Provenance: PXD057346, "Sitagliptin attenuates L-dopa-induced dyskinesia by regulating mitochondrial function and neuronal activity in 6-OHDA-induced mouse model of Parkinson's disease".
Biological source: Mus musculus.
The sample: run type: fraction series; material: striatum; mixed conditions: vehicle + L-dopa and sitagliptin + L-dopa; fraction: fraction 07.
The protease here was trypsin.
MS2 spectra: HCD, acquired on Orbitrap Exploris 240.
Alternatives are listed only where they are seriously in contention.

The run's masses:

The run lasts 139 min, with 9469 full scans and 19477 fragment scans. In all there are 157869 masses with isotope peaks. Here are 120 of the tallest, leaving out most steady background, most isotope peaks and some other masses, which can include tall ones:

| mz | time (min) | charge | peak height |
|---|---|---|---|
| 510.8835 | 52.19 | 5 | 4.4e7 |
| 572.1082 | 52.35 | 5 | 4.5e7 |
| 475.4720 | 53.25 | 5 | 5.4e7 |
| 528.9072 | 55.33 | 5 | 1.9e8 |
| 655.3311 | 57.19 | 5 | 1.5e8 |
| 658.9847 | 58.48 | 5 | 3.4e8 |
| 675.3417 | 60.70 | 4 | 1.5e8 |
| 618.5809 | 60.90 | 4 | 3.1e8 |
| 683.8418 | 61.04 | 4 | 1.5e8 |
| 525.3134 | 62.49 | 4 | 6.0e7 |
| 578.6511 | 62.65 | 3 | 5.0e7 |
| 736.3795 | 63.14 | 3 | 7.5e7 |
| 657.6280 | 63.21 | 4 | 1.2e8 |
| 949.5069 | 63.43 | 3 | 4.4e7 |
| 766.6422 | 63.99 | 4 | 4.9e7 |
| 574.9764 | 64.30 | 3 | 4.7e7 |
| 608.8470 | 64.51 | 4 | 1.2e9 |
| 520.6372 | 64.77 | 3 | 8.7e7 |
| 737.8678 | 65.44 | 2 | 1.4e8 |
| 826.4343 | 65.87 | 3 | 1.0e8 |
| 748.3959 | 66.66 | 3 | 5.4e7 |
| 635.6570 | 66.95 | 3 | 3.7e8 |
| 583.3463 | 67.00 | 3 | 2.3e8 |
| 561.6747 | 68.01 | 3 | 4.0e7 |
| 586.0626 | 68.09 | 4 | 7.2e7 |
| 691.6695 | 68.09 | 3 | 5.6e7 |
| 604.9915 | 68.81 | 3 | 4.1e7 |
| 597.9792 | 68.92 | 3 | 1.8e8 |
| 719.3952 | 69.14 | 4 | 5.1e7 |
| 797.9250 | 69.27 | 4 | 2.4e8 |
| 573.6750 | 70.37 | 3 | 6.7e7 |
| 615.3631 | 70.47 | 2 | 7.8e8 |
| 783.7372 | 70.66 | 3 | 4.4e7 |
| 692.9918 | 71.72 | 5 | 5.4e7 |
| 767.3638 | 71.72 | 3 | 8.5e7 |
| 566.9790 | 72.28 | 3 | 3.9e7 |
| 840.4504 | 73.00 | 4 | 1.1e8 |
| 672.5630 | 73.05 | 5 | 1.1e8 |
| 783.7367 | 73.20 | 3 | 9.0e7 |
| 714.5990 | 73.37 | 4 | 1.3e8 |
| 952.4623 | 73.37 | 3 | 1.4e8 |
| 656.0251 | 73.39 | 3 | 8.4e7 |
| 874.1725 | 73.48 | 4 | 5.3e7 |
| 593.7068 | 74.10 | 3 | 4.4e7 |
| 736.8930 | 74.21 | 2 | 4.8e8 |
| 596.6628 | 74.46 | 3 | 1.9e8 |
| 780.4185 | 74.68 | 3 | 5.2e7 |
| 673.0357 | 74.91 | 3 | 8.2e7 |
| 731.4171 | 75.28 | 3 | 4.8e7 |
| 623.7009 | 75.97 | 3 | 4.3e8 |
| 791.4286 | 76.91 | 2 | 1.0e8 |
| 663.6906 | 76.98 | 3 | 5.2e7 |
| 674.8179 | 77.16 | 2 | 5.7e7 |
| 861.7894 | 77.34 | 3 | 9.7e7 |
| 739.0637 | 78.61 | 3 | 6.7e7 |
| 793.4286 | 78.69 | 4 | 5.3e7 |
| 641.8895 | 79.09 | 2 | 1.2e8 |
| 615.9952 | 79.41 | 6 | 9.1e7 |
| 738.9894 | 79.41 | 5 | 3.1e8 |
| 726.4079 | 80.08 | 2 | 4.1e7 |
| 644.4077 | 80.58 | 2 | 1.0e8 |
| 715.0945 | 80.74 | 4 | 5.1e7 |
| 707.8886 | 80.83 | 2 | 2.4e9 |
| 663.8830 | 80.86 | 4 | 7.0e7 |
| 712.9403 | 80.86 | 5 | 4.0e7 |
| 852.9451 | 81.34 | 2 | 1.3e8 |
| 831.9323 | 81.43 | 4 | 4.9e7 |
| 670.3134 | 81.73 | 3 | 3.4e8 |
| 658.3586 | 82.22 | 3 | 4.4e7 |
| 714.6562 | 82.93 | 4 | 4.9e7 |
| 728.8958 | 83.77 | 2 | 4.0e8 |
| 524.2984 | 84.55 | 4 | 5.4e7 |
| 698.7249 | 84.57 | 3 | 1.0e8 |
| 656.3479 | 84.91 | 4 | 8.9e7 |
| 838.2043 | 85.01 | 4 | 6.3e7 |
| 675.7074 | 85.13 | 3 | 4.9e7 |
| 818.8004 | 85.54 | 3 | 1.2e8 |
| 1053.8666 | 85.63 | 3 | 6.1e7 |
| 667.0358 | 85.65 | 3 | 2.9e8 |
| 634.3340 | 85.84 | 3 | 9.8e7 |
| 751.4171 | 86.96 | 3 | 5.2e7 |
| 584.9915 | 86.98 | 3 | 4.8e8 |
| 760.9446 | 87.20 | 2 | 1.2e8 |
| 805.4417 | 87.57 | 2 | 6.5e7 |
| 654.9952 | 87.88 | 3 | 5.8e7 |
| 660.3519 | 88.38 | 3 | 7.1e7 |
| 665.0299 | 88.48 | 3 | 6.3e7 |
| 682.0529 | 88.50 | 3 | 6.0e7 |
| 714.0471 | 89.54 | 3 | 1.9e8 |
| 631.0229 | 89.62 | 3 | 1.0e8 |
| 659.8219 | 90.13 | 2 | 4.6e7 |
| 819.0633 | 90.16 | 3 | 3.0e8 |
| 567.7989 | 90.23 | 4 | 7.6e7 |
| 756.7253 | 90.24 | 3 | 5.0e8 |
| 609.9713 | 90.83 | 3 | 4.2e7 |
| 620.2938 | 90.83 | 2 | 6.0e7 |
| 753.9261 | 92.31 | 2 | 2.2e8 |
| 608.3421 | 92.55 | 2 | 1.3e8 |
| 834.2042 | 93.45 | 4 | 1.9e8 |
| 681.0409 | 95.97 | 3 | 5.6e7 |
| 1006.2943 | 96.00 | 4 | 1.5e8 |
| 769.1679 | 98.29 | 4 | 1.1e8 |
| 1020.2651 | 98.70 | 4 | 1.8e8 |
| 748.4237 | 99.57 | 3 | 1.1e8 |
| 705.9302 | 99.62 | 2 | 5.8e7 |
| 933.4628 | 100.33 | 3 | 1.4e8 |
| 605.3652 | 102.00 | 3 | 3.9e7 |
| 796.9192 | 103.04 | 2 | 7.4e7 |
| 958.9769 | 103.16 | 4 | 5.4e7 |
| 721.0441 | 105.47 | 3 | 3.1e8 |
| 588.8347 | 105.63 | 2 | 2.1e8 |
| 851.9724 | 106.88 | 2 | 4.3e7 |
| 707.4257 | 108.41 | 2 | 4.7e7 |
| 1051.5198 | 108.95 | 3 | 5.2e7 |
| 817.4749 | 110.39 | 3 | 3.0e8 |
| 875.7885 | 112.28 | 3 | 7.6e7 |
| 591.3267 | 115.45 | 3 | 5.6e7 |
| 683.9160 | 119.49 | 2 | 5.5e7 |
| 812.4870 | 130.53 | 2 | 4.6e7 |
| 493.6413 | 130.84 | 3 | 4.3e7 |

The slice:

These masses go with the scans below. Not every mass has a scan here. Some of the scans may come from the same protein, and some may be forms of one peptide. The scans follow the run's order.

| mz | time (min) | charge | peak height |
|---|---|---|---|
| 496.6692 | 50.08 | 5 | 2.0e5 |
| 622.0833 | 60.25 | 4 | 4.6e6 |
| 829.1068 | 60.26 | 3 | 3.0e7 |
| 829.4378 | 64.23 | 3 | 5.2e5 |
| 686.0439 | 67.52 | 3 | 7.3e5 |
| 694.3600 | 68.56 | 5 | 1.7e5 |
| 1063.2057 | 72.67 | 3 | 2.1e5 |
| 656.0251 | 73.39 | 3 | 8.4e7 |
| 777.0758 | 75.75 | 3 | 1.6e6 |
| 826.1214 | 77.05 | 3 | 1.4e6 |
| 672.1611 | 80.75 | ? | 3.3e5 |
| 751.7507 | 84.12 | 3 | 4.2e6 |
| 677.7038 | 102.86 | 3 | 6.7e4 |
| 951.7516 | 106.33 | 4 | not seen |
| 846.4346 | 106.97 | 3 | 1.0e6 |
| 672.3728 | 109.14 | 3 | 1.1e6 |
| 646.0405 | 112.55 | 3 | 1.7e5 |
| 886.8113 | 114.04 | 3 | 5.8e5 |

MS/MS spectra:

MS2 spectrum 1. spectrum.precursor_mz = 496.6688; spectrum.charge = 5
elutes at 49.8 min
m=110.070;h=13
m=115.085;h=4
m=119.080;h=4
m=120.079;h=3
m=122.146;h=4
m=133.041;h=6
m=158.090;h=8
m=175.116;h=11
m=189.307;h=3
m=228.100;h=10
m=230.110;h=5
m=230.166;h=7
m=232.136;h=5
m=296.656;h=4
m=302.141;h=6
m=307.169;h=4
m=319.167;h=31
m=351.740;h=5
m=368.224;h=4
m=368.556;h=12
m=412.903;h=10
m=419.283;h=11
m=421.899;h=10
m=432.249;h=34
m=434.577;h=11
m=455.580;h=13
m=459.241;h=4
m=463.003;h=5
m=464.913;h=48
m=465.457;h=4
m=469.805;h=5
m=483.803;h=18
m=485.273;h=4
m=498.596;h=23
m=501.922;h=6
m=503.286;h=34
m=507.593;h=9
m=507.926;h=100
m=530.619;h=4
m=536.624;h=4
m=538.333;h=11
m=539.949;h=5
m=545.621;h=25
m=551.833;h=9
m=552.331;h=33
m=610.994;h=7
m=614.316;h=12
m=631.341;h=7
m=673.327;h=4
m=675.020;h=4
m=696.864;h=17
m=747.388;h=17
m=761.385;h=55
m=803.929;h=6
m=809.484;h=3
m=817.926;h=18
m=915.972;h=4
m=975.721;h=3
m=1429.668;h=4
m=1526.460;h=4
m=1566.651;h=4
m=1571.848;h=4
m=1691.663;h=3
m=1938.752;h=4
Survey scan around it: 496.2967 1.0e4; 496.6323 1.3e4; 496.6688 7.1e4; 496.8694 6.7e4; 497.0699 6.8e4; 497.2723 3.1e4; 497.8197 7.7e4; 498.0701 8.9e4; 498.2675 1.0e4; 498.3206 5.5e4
Suggested sequence: [TMT6plex]-LK[TMT6plex]HEHC[Carbamidomethyl]EELLTQALSGR (prob. 0.99)
Peak identities: b8^3 507.926; b8^2 761.385; b7^3 464.913; y4 432.249; y5 503.286; b5^2 552.331; y3 319.167; b9^3 545.621; b4^2 483.803; b9^2 817.926; b7^2 696.864; imm. H 110.070; y6-NH3 614.316; b5^3 368.556; y1 175.116; b3^2 419.283; b6^3 421.899; y1-NH3 158.090; y6 631.341; intact tag 230.166; y3-NH3 302.141; imm. C(cam) 133.041; int. TQ 230.110; y2 232.136; y5-H2O 485.273; y6-H2O^2 307.169

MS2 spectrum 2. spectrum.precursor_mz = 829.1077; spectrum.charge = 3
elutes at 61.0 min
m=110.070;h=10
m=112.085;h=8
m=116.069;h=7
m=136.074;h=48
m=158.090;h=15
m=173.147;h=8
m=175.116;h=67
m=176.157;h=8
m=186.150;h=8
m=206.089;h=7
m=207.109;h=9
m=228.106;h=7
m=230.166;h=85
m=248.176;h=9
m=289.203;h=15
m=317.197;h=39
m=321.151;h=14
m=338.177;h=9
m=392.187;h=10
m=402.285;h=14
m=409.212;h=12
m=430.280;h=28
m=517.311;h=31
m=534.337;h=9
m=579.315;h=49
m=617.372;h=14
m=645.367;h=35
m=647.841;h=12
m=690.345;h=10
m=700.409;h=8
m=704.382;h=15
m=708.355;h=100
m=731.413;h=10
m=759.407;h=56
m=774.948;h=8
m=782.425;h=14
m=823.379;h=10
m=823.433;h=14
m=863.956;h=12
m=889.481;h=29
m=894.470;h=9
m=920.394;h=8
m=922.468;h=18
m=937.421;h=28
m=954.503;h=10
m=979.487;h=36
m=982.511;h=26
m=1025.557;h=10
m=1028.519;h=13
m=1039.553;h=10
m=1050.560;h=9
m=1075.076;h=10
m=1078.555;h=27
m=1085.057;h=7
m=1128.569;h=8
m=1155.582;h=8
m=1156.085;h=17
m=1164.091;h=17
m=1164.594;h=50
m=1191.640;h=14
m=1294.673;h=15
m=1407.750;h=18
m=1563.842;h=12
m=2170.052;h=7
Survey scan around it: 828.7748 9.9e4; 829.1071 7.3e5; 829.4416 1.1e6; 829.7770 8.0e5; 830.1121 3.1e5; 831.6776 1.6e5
Suggested sequence: [TMT6plex]-SLSQNYGVLK[TMT6plex]NDEGIAYR (prob. 0.99)
Peak identities: y6 708.355; intact tag 230.166; y1 175.116; b5 759.407; y5 579.315; imm. Y 136.074; b1 317.197; b7 979.487; b4 645.367; b3 517.311; b12^2 889.481; b2 430.280; y8 937.421; b8 1078.555; b14^2 982.511; y10 1407.750; b6 922.468; a1 289.203; y9 1294.673; y10^2 704.382; y1-NH3 158.090; a2 402.285; y12^2 782.425; b9 1191.640; prec-NH3^3 823.433; a4 617.372; y2-NH3 321.151; y16^2 1028.519; y12 1563.842; y13^2 863.956; y9^2 647.841; y3 409.212; y3-NH3 392.187; a5 731.413; y6-H2O 690.345; y7 823.379; y2 338.177; a6 894.470; a8 1050.560; b10^2 774.948; int. LK[TMT6plex]ND 700.409; imm. R-NH3 112.085; y8-NH3 920.394; y17^2 1085.057

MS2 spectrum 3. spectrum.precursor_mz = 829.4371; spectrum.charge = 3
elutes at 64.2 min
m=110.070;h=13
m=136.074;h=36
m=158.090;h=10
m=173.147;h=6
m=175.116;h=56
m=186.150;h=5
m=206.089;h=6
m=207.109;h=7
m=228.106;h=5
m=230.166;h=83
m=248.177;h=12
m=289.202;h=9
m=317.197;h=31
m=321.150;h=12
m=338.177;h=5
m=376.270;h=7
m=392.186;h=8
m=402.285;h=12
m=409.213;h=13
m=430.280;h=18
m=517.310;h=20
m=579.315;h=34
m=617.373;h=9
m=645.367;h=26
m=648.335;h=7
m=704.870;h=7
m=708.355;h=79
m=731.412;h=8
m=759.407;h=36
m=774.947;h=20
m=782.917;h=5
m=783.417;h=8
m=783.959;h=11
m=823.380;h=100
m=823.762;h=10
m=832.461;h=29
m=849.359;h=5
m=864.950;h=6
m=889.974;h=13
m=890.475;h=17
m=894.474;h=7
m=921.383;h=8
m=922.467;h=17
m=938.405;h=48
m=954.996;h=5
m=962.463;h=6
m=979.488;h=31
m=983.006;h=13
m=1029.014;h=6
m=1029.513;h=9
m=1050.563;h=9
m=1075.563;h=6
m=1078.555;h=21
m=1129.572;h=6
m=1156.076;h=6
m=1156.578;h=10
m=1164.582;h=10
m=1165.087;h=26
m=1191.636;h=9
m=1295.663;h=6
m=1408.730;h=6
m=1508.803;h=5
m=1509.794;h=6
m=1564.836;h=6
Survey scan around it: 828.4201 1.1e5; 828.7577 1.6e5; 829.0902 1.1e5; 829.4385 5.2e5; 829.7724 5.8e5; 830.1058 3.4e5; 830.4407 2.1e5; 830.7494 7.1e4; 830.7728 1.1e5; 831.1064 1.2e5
Compared with scan 2, the neutral mass is about 0.99 Da heavier. Shared peaks include that scan's b9, b10^2, y1, y2, y3, y5, y6 and y7. Moved by the same mass, divided by the ion's charge: that scan's b12^2 to 889.974, b14^2 to 983.006, y8 to 938.405, y9 to 1295.663, y9^2 to 648.335.
Suggested sequence: [TMT6plex]-SLSQNYGVLK[TMT6plex]N[Deamidated]DEGIAYR (prob. 0.99)
Peak identities: y7 823.380; intact tag 230.166; y6 708.355; y1 175.116; y8 938.405; b5 759.407; imm. Y 136.074; y5 579.315; b1 317.197; b7 979.488; b11^2 832.461; b4 645.367; b8 1078.555; b10^2 774.947; b3 517.310; b2 430.280; b12^2 isotope 890.475; b6 922.467; b12^2 889.974; b14^2 983.006; y3 409.213; a2 402.285; y2-NH3 321.150; y1-NH3 158.090; prec-NH3^3 823.762; a4 617.373; a1 289.202; b9 1191.636; a8 1050.563; y16^2 isotope 1029.513; y3-NH3 392.186; y12^2 isotope 783.417; a5 731.412; y8-NH3 921.383; y9^2 648.335; y10^2 704.870; a6 894.474; y10 1408.730; y9 1295.663; y12 1564.836; b7-NH3 962.463; y16^2 1029.014; y2 338.177; y12^2 782.917

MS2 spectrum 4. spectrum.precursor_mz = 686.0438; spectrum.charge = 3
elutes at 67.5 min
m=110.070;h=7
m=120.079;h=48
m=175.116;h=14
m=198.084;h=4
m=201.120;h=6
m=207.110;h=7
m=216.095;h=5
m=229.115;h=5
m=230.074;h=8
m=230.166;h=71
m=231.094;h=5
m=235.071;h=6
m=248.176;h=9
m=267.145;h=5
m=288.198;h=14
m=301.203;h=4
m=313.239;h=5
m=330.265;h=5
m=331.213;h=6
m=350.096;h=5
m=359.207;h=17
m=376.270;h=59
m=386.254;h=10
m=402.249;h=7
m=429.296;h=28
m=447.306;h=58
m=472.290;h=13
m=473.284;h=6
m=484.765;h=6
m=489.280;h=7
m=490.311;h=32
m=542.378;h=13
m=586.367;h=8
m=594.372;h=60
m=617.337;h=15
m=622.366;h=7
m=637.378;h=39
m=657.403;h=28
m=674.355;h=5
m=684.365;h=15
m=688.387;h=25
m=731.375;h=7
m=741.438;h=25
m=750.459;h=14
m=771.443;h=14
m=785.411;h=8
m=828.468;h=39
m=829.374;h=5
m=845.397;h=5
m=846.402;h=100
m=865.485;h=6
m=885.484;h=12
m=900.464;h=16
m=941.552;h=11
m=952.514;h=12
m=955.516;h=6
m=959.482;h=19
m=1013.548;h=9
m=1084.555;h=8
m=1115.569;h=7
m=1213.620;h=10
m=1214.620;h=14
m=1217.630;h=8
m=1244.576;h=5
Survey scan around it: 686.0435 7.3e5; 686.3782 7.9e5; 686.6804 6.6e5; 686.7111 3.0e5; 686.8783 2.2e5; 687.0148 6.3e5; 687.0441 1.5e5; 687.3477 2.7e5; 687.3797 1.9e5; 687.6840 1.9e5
Suggested sequence: AK[TMT6plex]LDNNTELSFFAK[TMT6plex] (prob. 0.99)
Peak identities: intact tag 230.166; y3 594.372; y1 376.270; y2 447.306; imm. F 120.079; y5 828.468; b4 657.403; b2 429.296; y4 741.438; b5 771.443; b3 542.378; b6 885.484; y6 941.552; int. K[TMT6plex]LD 586.367; b8 1115.569; b7-H2O^2 484.765

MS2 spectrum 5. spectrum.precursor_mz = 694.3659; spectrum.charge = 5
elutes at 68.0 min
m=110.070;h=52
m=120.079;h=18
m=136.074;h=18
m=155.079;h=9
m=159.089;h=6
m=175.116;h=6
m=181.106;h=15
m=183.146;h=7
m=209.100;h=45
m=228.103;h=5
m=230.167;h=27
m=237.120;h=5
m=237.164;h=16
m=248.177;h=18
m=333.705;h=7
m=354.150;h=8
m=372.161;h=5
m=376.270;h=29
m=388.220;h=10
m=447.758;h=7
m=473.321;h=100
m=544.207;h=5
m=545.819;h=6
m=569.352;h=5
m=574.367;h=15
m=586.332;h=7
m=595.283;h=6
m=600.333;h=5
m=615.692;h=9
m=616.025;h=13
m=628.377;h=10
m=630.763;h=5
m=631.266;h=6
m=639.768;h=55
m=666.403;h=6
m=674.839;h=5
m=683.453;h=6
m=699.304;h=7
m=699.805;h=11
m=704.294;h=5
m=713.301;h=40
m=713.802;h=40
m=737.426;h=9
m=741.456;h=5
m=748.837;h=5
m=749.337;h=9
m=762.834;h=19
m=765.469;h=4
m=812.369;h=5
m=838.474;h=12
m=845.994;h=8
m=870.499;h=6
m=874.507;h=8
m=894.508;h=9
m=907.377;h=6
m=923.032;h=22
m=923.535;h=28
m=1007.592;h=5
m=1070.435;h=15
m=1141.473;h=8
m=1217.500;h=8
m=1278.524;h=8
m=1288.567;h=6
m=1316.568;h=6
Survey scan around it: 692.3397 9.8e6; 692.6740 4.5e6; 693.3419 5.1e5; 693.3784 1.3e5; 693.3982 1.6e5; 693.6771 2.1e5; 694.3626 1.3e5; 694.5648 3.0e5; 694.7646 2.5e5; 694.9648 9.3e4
Suggested sequence: HAYGDQYRATDFVVPGPGK[TMT6plex]VEITYTPK[TMT6plex] (prob. 0.99)
Peak identities: y2 473.321; b11^2 639.768; imm. H 110.070; b2 209.100; b12^2 isotope 713.802; b12^2 713.301; y1 376.270; y13^2 isotope 923.535; intact tag 230.167; y13^2 923.032; b13^2 762.834; imm. Y 136.074; imm. F 120.079; y2^2 237.164; a2 181.106; y3 574.367; y13^3 isotope 616.025; y5 838.474; y4 737.426; int. PG 155.079; y13^3 615.692; y11^2 845.994; b11 1278.524; b3-H2O 354.150; y12^2 874.507; b11-H2O^2 isotope 631.266; int. PGPGK[TMT6plex] 666.403; b14^2 812.369; b5 544.207; b12-H2O^2 704.294; b3 372.161; b11-H2O^2 630.763; int. GPGK[TMT6plex] 569.352; int. PGPGK[TMT6plex]V 765.469

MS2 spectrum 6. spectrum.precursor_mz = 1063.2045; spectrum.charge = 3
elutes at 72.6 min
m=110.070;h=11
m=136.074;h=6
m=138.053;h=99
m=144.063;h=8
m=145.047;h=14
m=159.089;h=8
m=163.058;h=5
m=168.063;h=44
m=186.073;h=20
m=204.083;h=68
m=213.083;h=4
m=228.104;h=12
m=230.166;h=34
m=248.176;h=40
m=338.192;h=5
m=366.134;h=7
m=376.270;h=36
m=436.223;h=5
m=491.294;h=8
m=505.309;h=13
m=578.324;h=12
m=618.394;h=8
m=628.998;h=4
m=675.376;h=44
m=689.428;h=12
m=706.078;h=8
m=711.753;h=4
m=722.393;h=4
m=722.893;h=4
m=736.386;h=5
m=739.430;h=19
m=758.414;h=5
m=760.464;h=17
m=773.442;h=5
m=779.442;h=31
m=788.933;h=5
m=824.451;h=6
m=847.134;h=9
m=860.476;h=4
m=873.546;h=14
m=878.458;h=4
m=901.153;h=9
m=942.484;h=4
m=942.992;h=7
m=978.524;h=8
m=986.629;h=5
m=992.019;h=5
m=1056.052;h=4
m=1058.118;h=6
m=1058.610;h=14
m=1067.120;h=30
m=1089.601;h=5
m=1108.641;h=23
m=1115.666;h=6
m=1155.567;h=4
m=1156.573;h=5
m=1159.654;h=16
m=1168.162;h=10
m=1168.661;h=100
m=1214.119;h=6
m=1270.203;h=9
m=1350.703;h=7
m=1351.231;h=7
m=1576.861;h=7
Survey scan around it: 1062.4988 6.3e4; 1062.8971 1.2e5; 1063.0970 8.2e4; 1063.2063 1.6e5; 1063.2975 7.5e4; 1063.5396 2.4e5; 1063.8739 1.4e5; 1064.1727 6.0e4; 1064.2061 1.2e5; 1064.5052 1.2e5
Suggested sequence: [TMT6plex]-NSTK[TMT6plex]EEILAALEK[TMT6plex] plus an N-glycan near 1054 Da; its composition is open (prob. 0.90)
Peak identities: Y1^2 1168.661; HexNAc fragment oxonium 138.053; HexNAc oxonium 204.083; int. STK[TMT6plex]E 675.376; HexNAc-2H2O oxonium 168.063; y1 376.270; intact tag 230.166; Y1^3 779.442; Y0^2 1067.120; HexNAc-H2O oxonium 186.073; y5 760.464; y6 873.546; y2 505.309; y4 689.428; Y2^3 847.134; Y2^2 1270.203; Y3^3 901.153; y3 618.394; HexNAc fragment oxonium 144.063; Y3^2 1351.231; HexHexNAc oxonium 366.134; y8 1115.666; y7 986.629; Y0^3 711.753

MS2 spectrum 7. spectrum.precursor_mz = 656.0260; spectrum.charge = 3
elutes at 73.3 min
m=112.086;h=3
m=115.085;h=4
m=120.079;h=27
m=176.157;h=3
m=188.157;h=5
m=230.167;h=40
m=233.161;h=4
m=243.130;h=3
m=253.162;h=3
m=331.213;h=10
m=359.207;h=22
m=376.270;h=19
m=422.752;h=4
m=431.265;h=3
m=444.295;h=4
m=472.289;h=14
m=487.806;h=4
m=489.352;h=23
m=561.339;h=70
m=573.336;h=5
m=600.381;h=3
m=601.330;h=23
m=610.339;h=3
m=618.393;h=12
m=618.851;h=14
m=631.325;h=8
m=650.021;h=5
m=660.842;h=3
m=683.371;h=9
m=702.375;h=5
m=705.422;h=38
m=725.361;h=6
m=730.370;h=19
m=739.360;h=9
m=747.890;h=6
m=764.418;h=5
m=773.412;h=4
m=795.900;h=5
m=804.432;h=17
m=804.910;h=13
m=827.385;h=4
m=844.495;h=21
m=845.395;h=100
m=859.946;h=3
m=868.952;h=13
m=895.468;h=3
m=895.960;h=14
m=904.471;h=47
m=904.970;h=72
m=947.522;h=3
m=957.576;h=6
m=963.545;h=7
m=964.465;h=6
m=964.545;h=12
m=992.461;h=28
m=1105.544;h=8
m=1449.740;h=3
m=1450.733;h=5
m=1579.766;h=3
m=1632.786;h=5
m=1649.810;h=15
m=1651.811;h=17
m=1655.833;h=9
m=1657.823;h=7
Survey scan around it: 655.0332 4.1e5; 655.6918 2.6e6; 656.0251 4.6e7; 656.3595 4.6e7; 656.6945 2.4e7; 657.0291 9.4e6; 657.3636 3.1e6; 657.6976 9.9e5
Suggested sequence: [TMT6plex]-ELEEDFIRSELK[TMT6plex] (prob. 0.99)
Peak identities: b5 845.395; y7^2 561.339; intact tag 230.167; y4 705.422; b6 992.461; imm. F 120.079; b3 601.330; y2 489.352; b1 359.207; y5-NH3 844.495; y1 376.270; b4 730.370; y11^2 804.432; b2 472.289; y8^2 618.851; y3 618.393; a1 331.213; y9^2 683.371; b10^2 739.360; b8^2 631.325; b7 1105.544; a6 964.465; y10^2 747.890; y6-NH3 957.576; a3 573.336; b11^2 795.900; a4 702.375; prec-H2O^3 650.021; y5-NH3^2 422.752; y6^2 487.806; a2 444.295; b5-H2O 827.385; y5^2 431.265; int. LE 243.130; y3-H2O 600.381; y8-NH3^2 610.339; imm. R-NH3 112.086

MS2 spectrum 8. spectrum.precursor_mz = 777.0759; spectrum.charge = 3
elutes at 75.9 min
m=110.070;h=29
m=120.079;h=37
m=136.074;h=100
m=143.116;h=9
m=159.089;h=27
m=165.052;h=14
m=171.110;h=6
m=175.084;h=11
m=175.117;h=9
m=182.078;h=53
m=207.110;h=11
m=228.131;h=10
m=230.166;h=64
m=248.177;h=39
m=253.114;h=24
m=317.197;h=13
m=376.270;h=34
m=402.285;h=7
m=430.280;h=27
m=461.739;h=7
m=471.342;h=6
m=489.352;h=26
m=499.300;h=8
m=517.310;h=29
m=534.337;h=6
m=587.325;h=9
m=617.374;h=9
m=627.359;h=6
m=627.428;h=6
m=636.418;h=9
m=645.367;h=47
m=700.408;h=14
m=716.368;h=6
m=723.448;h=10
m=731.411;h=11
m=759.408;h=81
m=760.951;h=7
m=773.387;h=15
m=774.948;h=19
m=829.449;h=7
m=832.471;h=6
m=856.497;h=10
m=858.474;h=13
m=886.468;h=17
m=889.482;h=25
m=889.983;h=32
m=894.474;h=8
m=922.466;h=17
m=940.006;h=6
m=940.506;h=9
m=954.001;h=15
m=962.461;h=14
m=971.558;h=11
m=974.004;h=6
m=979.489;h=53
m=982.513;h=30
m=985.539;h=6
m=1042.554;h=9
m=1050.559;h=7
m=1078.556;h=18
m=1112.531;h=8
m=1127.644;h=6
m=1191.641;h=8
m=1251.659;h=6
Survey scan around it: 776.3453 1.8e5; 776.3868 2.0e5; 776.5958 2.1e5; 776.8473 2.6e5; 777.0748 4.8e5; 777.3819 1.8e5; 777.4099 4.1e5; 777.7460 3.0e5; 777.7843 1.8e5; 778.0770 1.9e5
Against scan 2, this peptide measures about 156.10 Da lighter. The peaks in common include scan 2's b5, b6, b7, b8, b9, b10^2, b12^2 and b14^2. Moved by the same mass: that scan's y2 to 182.078 (y1 here), y3 to 253.114 (y2 here), y10 to 1251.659 (y9 here).
Suggested sequence: [TMT6plex]-SLSQNYGVLK[TMT6plex]NDEGIAY (prob. 0.99)
Peak identities: imm. Y 136.074; b5 759.408; intact tag 230.166; y1 182.078; b7 979.489; b4 645.367; b12^2 isotope 889.983; b14^2 982.513; b3 517.310; b2 430.280; b12^2 889.482; y2 253.114; b10^2 774.948; b8 1078.556; b6 922.466; b13^2 954.001; int. LK[TMT6plex]ND 700.408; b7-NH3 962.461; b1 317.197; a5 731.411; int. K[TMT6plex]ND 587.325; int. GI-CO 143.116; a4 617.374; b3-H2O 499.300; b9 1191.641; a6 894.474; a2 402.285; a8 1050.559; int. LK[TMT6plex] 471.342; b4-H2O 627.359; int. GVLK[TMT6plex] 627.428; int. GI 171.110; b14-NH3^2 974.004; int. K[TMT6plex]NDE 716.368; y9 1251.659

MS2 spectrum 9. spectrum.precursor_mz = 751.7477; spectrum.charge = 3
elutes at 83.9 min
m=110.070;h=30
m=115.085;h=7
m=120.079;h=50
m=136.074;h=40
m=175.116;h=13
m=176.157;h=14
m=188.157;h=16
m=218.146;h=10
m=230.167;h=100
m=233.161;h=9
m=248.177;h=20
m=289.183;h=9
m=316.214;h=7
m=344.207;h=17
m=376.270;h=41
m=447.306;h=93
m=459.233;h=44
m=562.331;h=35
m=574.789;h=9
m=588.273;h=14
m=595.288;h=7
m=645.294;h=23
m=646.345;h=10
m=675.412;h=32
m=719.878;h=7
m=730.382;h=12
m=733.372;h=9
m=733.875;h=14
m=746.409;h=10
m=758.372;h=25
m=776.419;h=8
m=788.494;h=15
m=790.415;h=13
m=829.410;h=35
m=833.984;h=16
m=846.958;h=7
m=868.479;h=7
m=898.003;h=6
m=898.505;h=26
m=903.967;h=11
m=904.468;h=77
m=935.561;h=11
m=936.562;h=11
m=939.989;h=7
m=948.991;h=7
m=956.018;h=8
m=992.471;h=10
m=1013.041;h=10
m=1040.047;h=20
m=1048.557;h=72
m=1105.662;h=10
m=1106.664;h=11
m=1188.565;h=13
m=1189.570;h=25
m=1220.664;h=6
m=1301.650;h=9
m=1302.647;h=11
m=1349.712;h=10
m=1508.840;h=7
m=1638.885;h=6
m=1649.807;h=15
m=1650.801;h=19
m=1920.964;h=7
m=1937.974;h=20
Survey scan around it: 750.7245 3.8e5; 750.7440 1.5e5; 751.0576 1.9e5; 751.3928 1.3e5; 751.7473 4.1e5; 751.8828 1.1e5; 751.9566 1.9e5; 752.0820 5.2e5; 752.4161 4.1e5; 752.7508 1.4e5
Suggested sequence: [TMT6plex]-NDEGIAYRGLFIIDAK[TMT6plex] (prob. 0.99)
Peak identities: intact tag 230.167; y2 447.306; imm. F 120.079; b2 459.233; y1 376.270; imm. Y 136.074; b6 829.410; y3 562.331; y4 675.412; b5 758.372; b4 645.294; b1 344.207; y5 788.494; b3 588.273; b11^2 isotope 733.875; b9-NH3 1188.565; a5 730.382; b14^2 903.967; y6 isotope 936.562; y8 isotope 1106.664; y6 935.561; b10-NH3 isotope 1302.647; b7 992.471; y8 1105.662; b11^2 733.372; b8^2 574.789; b10-NH3 1301.650; a1 316.214; y14^2 898.003

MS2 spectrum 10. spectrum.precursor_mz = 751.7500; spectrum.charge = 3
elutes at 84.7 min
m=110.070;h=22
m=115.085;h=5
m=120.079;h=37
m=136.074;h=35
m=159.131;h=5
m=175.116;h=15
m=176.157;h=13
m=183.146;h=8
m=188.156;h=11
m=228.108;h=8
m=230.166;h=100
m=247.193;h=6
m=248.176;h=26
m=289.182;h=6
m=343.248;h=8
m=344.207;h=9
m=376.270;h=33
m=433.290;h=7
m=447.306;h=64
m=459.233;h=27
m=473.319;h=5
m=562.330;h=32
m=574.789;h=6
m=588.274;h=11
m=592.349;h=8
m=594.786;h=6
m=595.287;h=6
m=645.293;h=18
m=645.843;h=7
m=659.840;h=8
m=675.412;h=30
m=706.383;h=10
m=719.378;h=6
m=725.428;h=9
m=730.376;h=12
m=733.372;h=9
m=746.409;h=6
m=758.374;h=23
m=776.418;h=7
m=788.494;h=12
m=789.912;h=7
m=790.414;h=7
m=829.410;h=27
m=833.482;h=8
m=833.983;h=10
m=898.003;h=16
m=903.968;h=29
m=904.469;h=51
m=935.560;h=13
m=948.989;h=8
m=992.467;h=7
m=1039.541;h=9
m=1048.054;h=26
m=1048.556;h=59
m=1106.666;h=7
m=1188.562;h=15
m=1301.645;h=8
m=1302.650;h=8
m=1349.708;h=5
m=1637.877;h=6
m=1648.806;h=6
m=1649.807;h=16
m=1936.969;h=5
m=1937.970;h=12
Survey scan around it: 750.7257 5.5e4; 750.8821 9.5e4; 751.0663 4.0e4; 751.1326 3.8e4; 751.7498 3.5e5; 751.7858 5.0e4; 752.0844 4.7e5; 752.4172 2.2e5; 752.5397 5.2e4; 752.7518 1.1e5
Same precursor as scan 9. The peaks in common include that scan's b14^2, y1, y2, y3, y4, y5, y6 and y14^2.
Suggested sequence: [TMT6plex]-NDEGIAYRGLFIIDAK[TMT6plex] (prob. 0.99)
Peak identities: intact tag 230.166; y2 447.306; b14^2 isotope 904.469; imm. F 120.079; imm. Y 136.074; y1 376.270; y3 562.330; y4 675.412; b14^2 903.968; b6 829.410; b2 459.233; b5 758.374; b4 645.293; y14^2 898.003; b9-NH3 1188.562; y6 935.560; y5 788.494; a5 730.376; b3 588.274; y13^2 isotope 833.983; b1 344.207; b11^2 733.372; b10-NH3 isotope 1302.650; b10-NH3 1301.645; b10^2 659.840; y13^2 833.482; b12^2 isotope 790.414; b7 992.467; b12^2 789.912; b9-NH3^2 isotope 595.287; b8^2 574.789; b9-NH3^2 594.786

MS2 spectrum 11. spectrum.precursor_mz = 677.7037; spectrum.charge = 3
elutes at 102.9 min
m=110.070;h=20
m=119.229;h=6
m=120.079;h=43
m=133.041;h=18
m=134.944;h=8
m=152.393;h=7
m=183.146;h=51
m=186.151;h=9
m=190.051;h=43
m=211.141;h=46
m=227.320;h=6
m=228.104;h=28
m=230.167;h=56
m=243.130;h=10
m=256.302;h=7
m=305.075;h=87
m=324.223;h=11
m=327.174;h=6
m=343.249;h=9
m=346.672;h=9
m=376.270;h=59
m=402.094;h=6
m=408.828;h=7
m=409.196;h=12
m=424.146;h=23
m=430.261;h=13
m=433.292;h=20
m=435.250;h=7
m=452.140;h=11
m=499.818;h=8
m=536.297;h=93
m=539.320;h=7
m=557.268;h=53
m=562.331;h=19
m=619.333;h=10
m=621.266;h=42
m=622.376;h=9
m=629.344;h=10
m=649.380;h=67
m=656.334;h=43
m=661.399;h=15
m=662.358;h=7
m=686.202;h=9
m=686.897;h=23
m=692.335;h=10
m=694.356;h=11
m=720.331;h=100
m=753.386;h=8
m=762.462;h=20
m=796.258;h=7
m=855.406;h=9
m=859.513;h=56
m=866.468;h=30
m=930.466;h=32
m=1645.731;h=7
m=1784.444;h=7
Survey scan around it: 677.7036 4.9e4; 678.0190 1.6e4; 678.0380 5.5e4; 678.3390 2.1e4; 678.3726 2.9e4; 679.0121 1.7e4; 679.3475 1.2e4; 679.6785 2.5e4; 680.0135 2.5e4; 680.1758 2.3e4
Suggested sequence: [TMT6plex]-M[Oxidation]EDVPLLEPLIC[Carbamidomethyl]K[TMT6plex] (prob. 0.99)
Peak identities: b4 720.331; y2 536.297; y3 649.380; y1 376.270; y5 859.513; intact tag 230.167; b3-CH4SO 557.268; b4-CH4SO 656.334; b3 621.266; b6 930.466; b6-CH4SO 866.468; y4 762.462; imm. C(cam) 133.041; y5^2 430.261; int. PLL 324.223; a4 692.335; b5-CH4SO 753.386

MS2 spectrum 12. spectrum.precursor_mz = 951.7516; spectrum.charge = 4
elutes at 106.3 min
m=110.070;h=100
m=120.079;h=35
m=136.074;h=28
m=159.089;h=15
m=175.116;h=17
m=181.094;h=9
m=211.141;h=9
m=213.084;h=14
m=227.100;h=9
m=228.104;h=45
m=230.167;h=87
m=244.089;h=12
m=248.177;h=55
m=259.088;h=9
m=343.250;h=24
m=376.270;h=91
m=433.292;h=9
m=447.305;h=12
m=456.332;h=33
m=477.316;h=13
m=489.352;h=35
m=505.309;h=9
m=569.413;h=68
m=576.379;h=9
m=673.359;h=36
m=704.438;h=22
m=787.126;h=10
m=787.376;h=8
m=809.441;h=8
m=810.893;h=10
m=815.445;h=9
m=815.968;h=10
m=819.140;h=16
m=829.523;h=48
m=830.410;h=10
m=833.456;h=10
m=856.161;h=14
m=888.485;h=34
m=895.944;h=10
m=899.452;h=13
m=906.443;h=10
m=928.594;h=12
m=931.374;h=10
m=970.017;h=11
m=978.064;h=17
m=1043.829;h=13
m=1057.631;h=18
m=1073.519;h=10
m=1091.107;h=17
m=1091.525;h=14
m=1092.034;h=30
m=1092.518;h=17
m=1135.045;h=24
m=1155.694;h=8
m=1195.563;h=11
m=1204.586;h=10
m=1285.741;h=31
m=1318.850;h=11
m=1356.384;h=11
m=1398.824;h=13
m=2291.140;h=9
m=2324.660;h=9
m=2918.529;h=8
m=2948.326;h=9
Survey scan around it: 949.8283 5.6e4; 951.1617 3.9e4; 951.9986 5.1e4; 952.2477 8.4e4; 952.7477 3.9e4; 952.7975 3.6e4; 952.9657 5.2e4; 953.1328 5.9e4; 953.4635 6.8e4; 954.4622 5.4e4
Suggested sequence: [TMT6plex]-LILPYVELDLHSYDLGIEN[Deamidated]RDATNDQVTK[TMT6plex] (prob. 0.50); [TMT6plex]-LILPYVELDLHSYDLGIENRDATN[Deamidated]DQVTK[TMT6plex] (prob. 0.30)
These differ only in where the modification sits.
Peak identities under the best match: imm. H 110.070; y1 376.270; intact tag 230.167; b3 569.413; b5 829.523; b2 456.332; b9 1285.741; y17^2 isotope 1092.034; imm. Y 136.074; b1 343.250; y18^2 1135.045; y4 704.438; b7 1057.631; y17^2 1091.525; b10 1398.824; y2 477.316; int. DQ 244.089; b6 928.594; y14^2 895.944; y12^2 810.893; y3 576.379; int. LP 211.141

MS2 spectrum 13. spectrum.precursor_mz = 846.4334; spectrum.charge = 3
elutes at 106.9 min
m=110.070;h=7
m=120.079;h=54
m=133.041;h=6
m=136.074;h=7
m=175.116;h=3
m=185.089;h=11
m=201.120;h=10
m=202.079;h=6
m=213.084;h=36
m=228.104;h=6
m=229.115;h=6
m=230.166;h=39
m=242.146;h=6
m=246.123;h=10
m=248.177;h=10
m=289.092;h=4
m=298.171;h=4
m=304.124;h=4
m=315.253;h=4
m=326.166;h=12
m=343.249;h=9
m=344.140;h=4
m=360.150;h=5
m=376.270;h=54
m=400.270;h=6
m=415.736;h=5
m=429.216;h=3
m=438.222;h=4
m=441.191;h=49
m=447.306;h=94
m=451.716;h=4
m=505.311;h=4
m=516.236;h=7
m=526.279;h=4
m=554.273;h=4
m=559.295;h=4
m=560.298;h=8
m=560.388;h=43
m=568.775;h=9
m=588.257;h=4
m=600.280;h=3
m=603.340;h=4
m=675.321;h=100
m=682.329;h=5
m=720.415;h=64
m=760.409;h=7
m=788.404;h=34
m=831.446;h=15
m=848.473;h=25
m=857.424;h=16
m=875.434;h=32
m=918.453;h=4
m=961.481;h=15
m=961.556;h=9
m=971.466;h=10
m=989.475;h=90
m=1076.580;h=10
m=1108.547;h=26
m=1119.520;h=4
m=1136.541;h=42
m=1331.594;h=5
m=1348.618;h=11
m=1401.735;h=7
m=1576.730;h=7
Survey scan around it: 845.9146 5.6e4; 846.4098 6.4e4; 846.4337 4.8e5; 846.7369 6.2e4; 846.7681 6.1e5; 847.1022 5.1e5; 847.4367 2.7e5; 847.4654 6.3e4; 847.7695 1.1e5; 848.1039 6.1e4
Suggested sequence: [TMT6plex]-LGC[Carbamidomethyl]DISNFPDLDLQC[Carbamidomethyl]IAK[TMT6plex] (prob. 0.99)
Peak identities: b4 675.321; y2 447.306; b7 989.475; y4 720.415; imm. F 120.079; y1 376.270; int. PDLD 441.191; y3 560.388; b8 1136.541; intact tag 230.166; int. PD 213.084; b5 788.404; b6 875.434; a8 1108.547; y5 848.473; b6-H2O 857.424; y5-NH3 831.446; a7 961.481; int. PDL 326.166; b10 1348.618; int. PD-CO 185.089; y7 1076.580; b7-H2O 971.466; int. IS 201.120; y6 961.556; b1 343.249; b3 560.298; b12 1576.730; y10 1401.735; a5 760.409; int. SN 202.079; int. DI 229.115; imm. C(cam) 133.041; b2 400.270; int. LQ 242.146; int. FPD 360.150; b10-NH3 1331.594; int. PDLDLQ 682.329; int. QC[Carbamidomethyl] 289.092; int. PDLDL 554.273; a1 315.253; b8-NH3 1119.520; int. DLD 344.140

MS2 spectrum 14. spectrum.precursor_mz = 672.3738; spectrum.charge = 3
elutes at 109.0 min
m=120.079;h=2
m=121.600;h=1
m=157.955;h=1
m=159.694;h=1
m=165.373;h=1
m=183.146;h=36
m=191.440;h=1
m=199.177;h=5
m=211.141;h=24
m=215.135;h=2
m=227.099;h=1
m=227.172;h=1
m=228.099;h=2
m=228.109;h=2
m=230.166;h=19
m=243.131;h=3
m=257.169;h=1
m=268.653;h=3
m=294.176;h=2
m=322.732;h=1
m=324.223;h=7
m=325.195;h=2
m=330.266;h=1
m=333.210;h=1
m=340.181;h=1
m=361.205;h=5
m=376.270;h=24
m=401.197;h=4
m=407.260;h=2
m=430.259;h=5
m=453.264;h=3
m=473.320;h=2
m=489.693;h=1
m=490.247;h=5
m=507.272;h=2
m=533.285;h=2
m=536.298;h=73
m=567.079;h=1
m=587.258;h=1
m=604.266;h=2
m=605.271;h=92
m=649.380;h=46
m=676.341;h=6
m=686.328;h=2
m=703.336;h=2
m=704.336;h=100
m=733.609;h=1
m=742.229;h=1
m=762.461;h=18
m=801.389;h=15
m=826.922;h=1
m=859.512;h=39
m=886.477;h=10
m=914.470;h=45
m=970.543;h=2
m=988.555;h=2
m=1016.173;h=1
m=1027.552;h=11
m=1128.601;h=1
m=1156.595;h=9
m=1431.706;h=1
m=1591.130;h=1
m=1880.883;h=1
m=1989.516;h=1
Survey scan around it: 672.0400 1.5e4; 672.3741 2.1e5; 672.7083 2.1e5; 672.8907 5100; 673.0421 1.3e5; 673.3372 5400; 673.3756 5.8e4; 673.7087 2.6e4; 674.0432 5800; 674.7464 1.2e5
Relative to scan 11, the neutral mass is about 15.99 Da lighter. The peaks in common include that scan's y1, y2, y3, y4, y5 and y5^2. Shifted by that mass: that scan's b3 to 605.271, b4 to 704.336, b6 to 914.470.
Suggested sequence: [TMT6plex]-MEDVPLLEPLIC[Carbamidomethyl]K[TMT6plex] (prob. 0.99)
Peak identities: b4 704.336; b3 605.271; y2 536.298; y3 649.380; b6 914.470; y5 859.512; int. PL-CO 183.146; int. PL 211.141; y1 376.270; intact tag 230.166; y4 762.461; b5 801.389; b7 1027.552; a6 886.477; b8 1156.595; int. PLL 324.223; a4 676.341; y5^2 430.259; b1 361.205; b2 490.247; int. LL-CO 199.177; int. PLLE 453.264; int. LE 243.131; y2^2 268.653; y6-H2O 970.543; int. LE-CO 215.135; y3^2 325.195; b4-H2O 686.328; y6 988.555; int. LEP 340.181; int. LL 227.172; b3-H2O 587.258; a1 333.210; a8 1128.601; int. EP 227.099

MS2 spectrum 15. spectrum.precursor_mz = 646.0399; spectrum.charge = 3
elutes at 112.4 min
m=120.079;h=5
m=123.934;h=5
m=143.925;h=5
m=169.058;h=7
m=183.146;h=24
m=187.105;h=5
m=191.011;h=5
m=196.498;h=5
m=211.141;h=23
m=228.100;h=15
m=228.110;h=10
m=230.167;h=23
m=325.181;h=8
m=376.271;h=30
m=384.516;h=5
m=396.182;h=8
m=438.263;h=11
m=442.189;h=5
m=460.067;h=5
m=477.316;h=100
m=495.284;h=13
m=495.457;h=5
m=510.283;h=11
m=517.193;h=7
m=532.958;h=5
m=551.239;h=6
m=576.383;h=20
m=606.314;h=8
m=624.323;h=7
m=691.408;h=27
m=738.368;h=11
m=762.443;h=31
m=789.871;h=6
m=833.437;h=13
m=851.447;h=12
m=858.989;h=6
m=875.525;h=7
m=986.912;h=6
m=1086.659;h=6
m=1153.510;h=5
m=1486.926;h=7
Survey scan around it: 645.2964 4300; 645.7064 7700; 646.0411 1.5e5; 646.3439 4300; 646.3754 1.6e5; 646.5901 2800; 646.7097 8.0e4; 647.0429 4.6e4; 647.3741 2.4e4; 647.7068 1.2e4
Suggested sequence: EGGLGPLNIPLLADVTK[TMT6plex] (prob. 0.99)
Peak identities: y2 477.316; y5 762.443; y1 376.271; y4 691.408; int. PL-CO 183.146; int. PL 211.141; intact tag 230.167; y3 576.383; b9-H2O 833.437; b9 851.447; int. PLLAD 510.283; b8 738.368; y6^2 438.263; b7-H2O 606.314; int. PLN 325.181; b5-H2O 396.182; y6 875.525; b2-H2O 169.058; b7 624.323

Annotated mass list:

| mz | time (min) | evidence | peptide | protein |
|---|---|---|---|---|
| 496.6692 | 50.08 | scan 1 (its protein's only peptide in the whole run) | [TMT6plex]-LK[TMT6plex]HEHC[Carbamidomethyl]EELLTQALSGR | Asap2 (rests on one peptide) |
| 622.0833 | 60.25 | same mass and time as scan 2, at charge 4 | [TMT6plex]-SLSQNYGVLK[TMT6plex]NDEGIAYR | Prdx2 |
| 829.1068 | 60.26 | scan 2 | [TMT6plex]-SLSQNYGVLK[TMT6plex]NDEGIAYR | Prdx2 |
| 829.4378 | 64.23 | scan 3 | [TMT6plex]-SLSQNYGVLK[TMT6plex]N[Deamidated]DEGIAYR | Prdx2 |
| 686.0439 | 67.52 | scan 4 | AK[TMT6plex]LDNNTELSFFAK[TMT6plex] | Idh1 |
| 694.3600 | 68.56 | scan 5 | HAYGDQYRATDFVVPGPGK[TMT6plex]VEITYTPK[TMT6plex] | Idh1 |
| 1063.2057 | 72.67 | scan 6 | [TMT6plex]-NSTK[TMT6plex]EEILAALEK[TMT6plex] with an N-glycan of about 1054 Da, composition not settled | Psap |
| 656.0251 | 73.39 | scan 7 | [TMT6plex]-ELEEDFIRSELK[TMT6plex] | Cotl1 |
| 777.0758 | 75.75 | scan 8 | [TMT6plex]-SLSQNYGVLK[TMT6plex]NDEGIAY | Prdx2 |
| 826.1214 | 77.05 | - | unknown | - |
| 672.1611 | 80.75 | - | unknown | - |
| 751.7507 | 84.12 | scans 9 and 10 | [TMT6plex]-NDEGIAYRGLFIIDAK[TMT6plex] | Prdx2 |
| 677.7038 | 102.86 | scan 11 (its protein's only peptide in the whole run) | [TMT6plex]-M[Oxidation]EDVPLLEPLIC[Carbamidomethyl]K[TMT6plex] | Wdr20 (rests on one peptide) |
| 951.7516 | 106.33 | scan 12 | [TMT6plex]-LILPYVELDLHSYDLGIEN[Deamidated]RDATNDQVTK[TMT6plex] (uncertain) | Idh1, if the peptide is right |
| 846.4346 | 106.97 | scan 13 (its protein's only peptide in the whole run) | [TMT6plex]-LGC[Carbamidomethyl]DISNFPDLDLQC[Carbamidomethyl]IAK[TMT6plex] | Pex1 (rests on one peptide) |
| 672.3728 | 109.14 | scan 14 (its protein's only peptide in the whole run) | [TMT6plex]-MEDVPLLEPLIC[Carbamidomethyl]K[TMT6plex] | Wdr20 (rests on one peptide) |
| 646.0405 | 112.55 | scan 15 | EGGLGPLNIPLLADVTK[TMT6plex] | Prdx2 |
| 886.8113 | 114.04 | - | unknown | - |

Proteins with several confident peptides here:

- Scans 2, 3, 8, 9, 10 and 15: 4 peptides of Peroxiredoxin-2 (Prdx2, Q61171). These scans cover residues 93-135 of its 198 residues.
- Scans 4 and 5: 2 peptides of Isocitrate dehydrogenase [NADP] cytoplasmic (Idh1, O88844). These scans cover residues 133-159 and 344-357 of its 414 residues. Scan 12 may belong here too.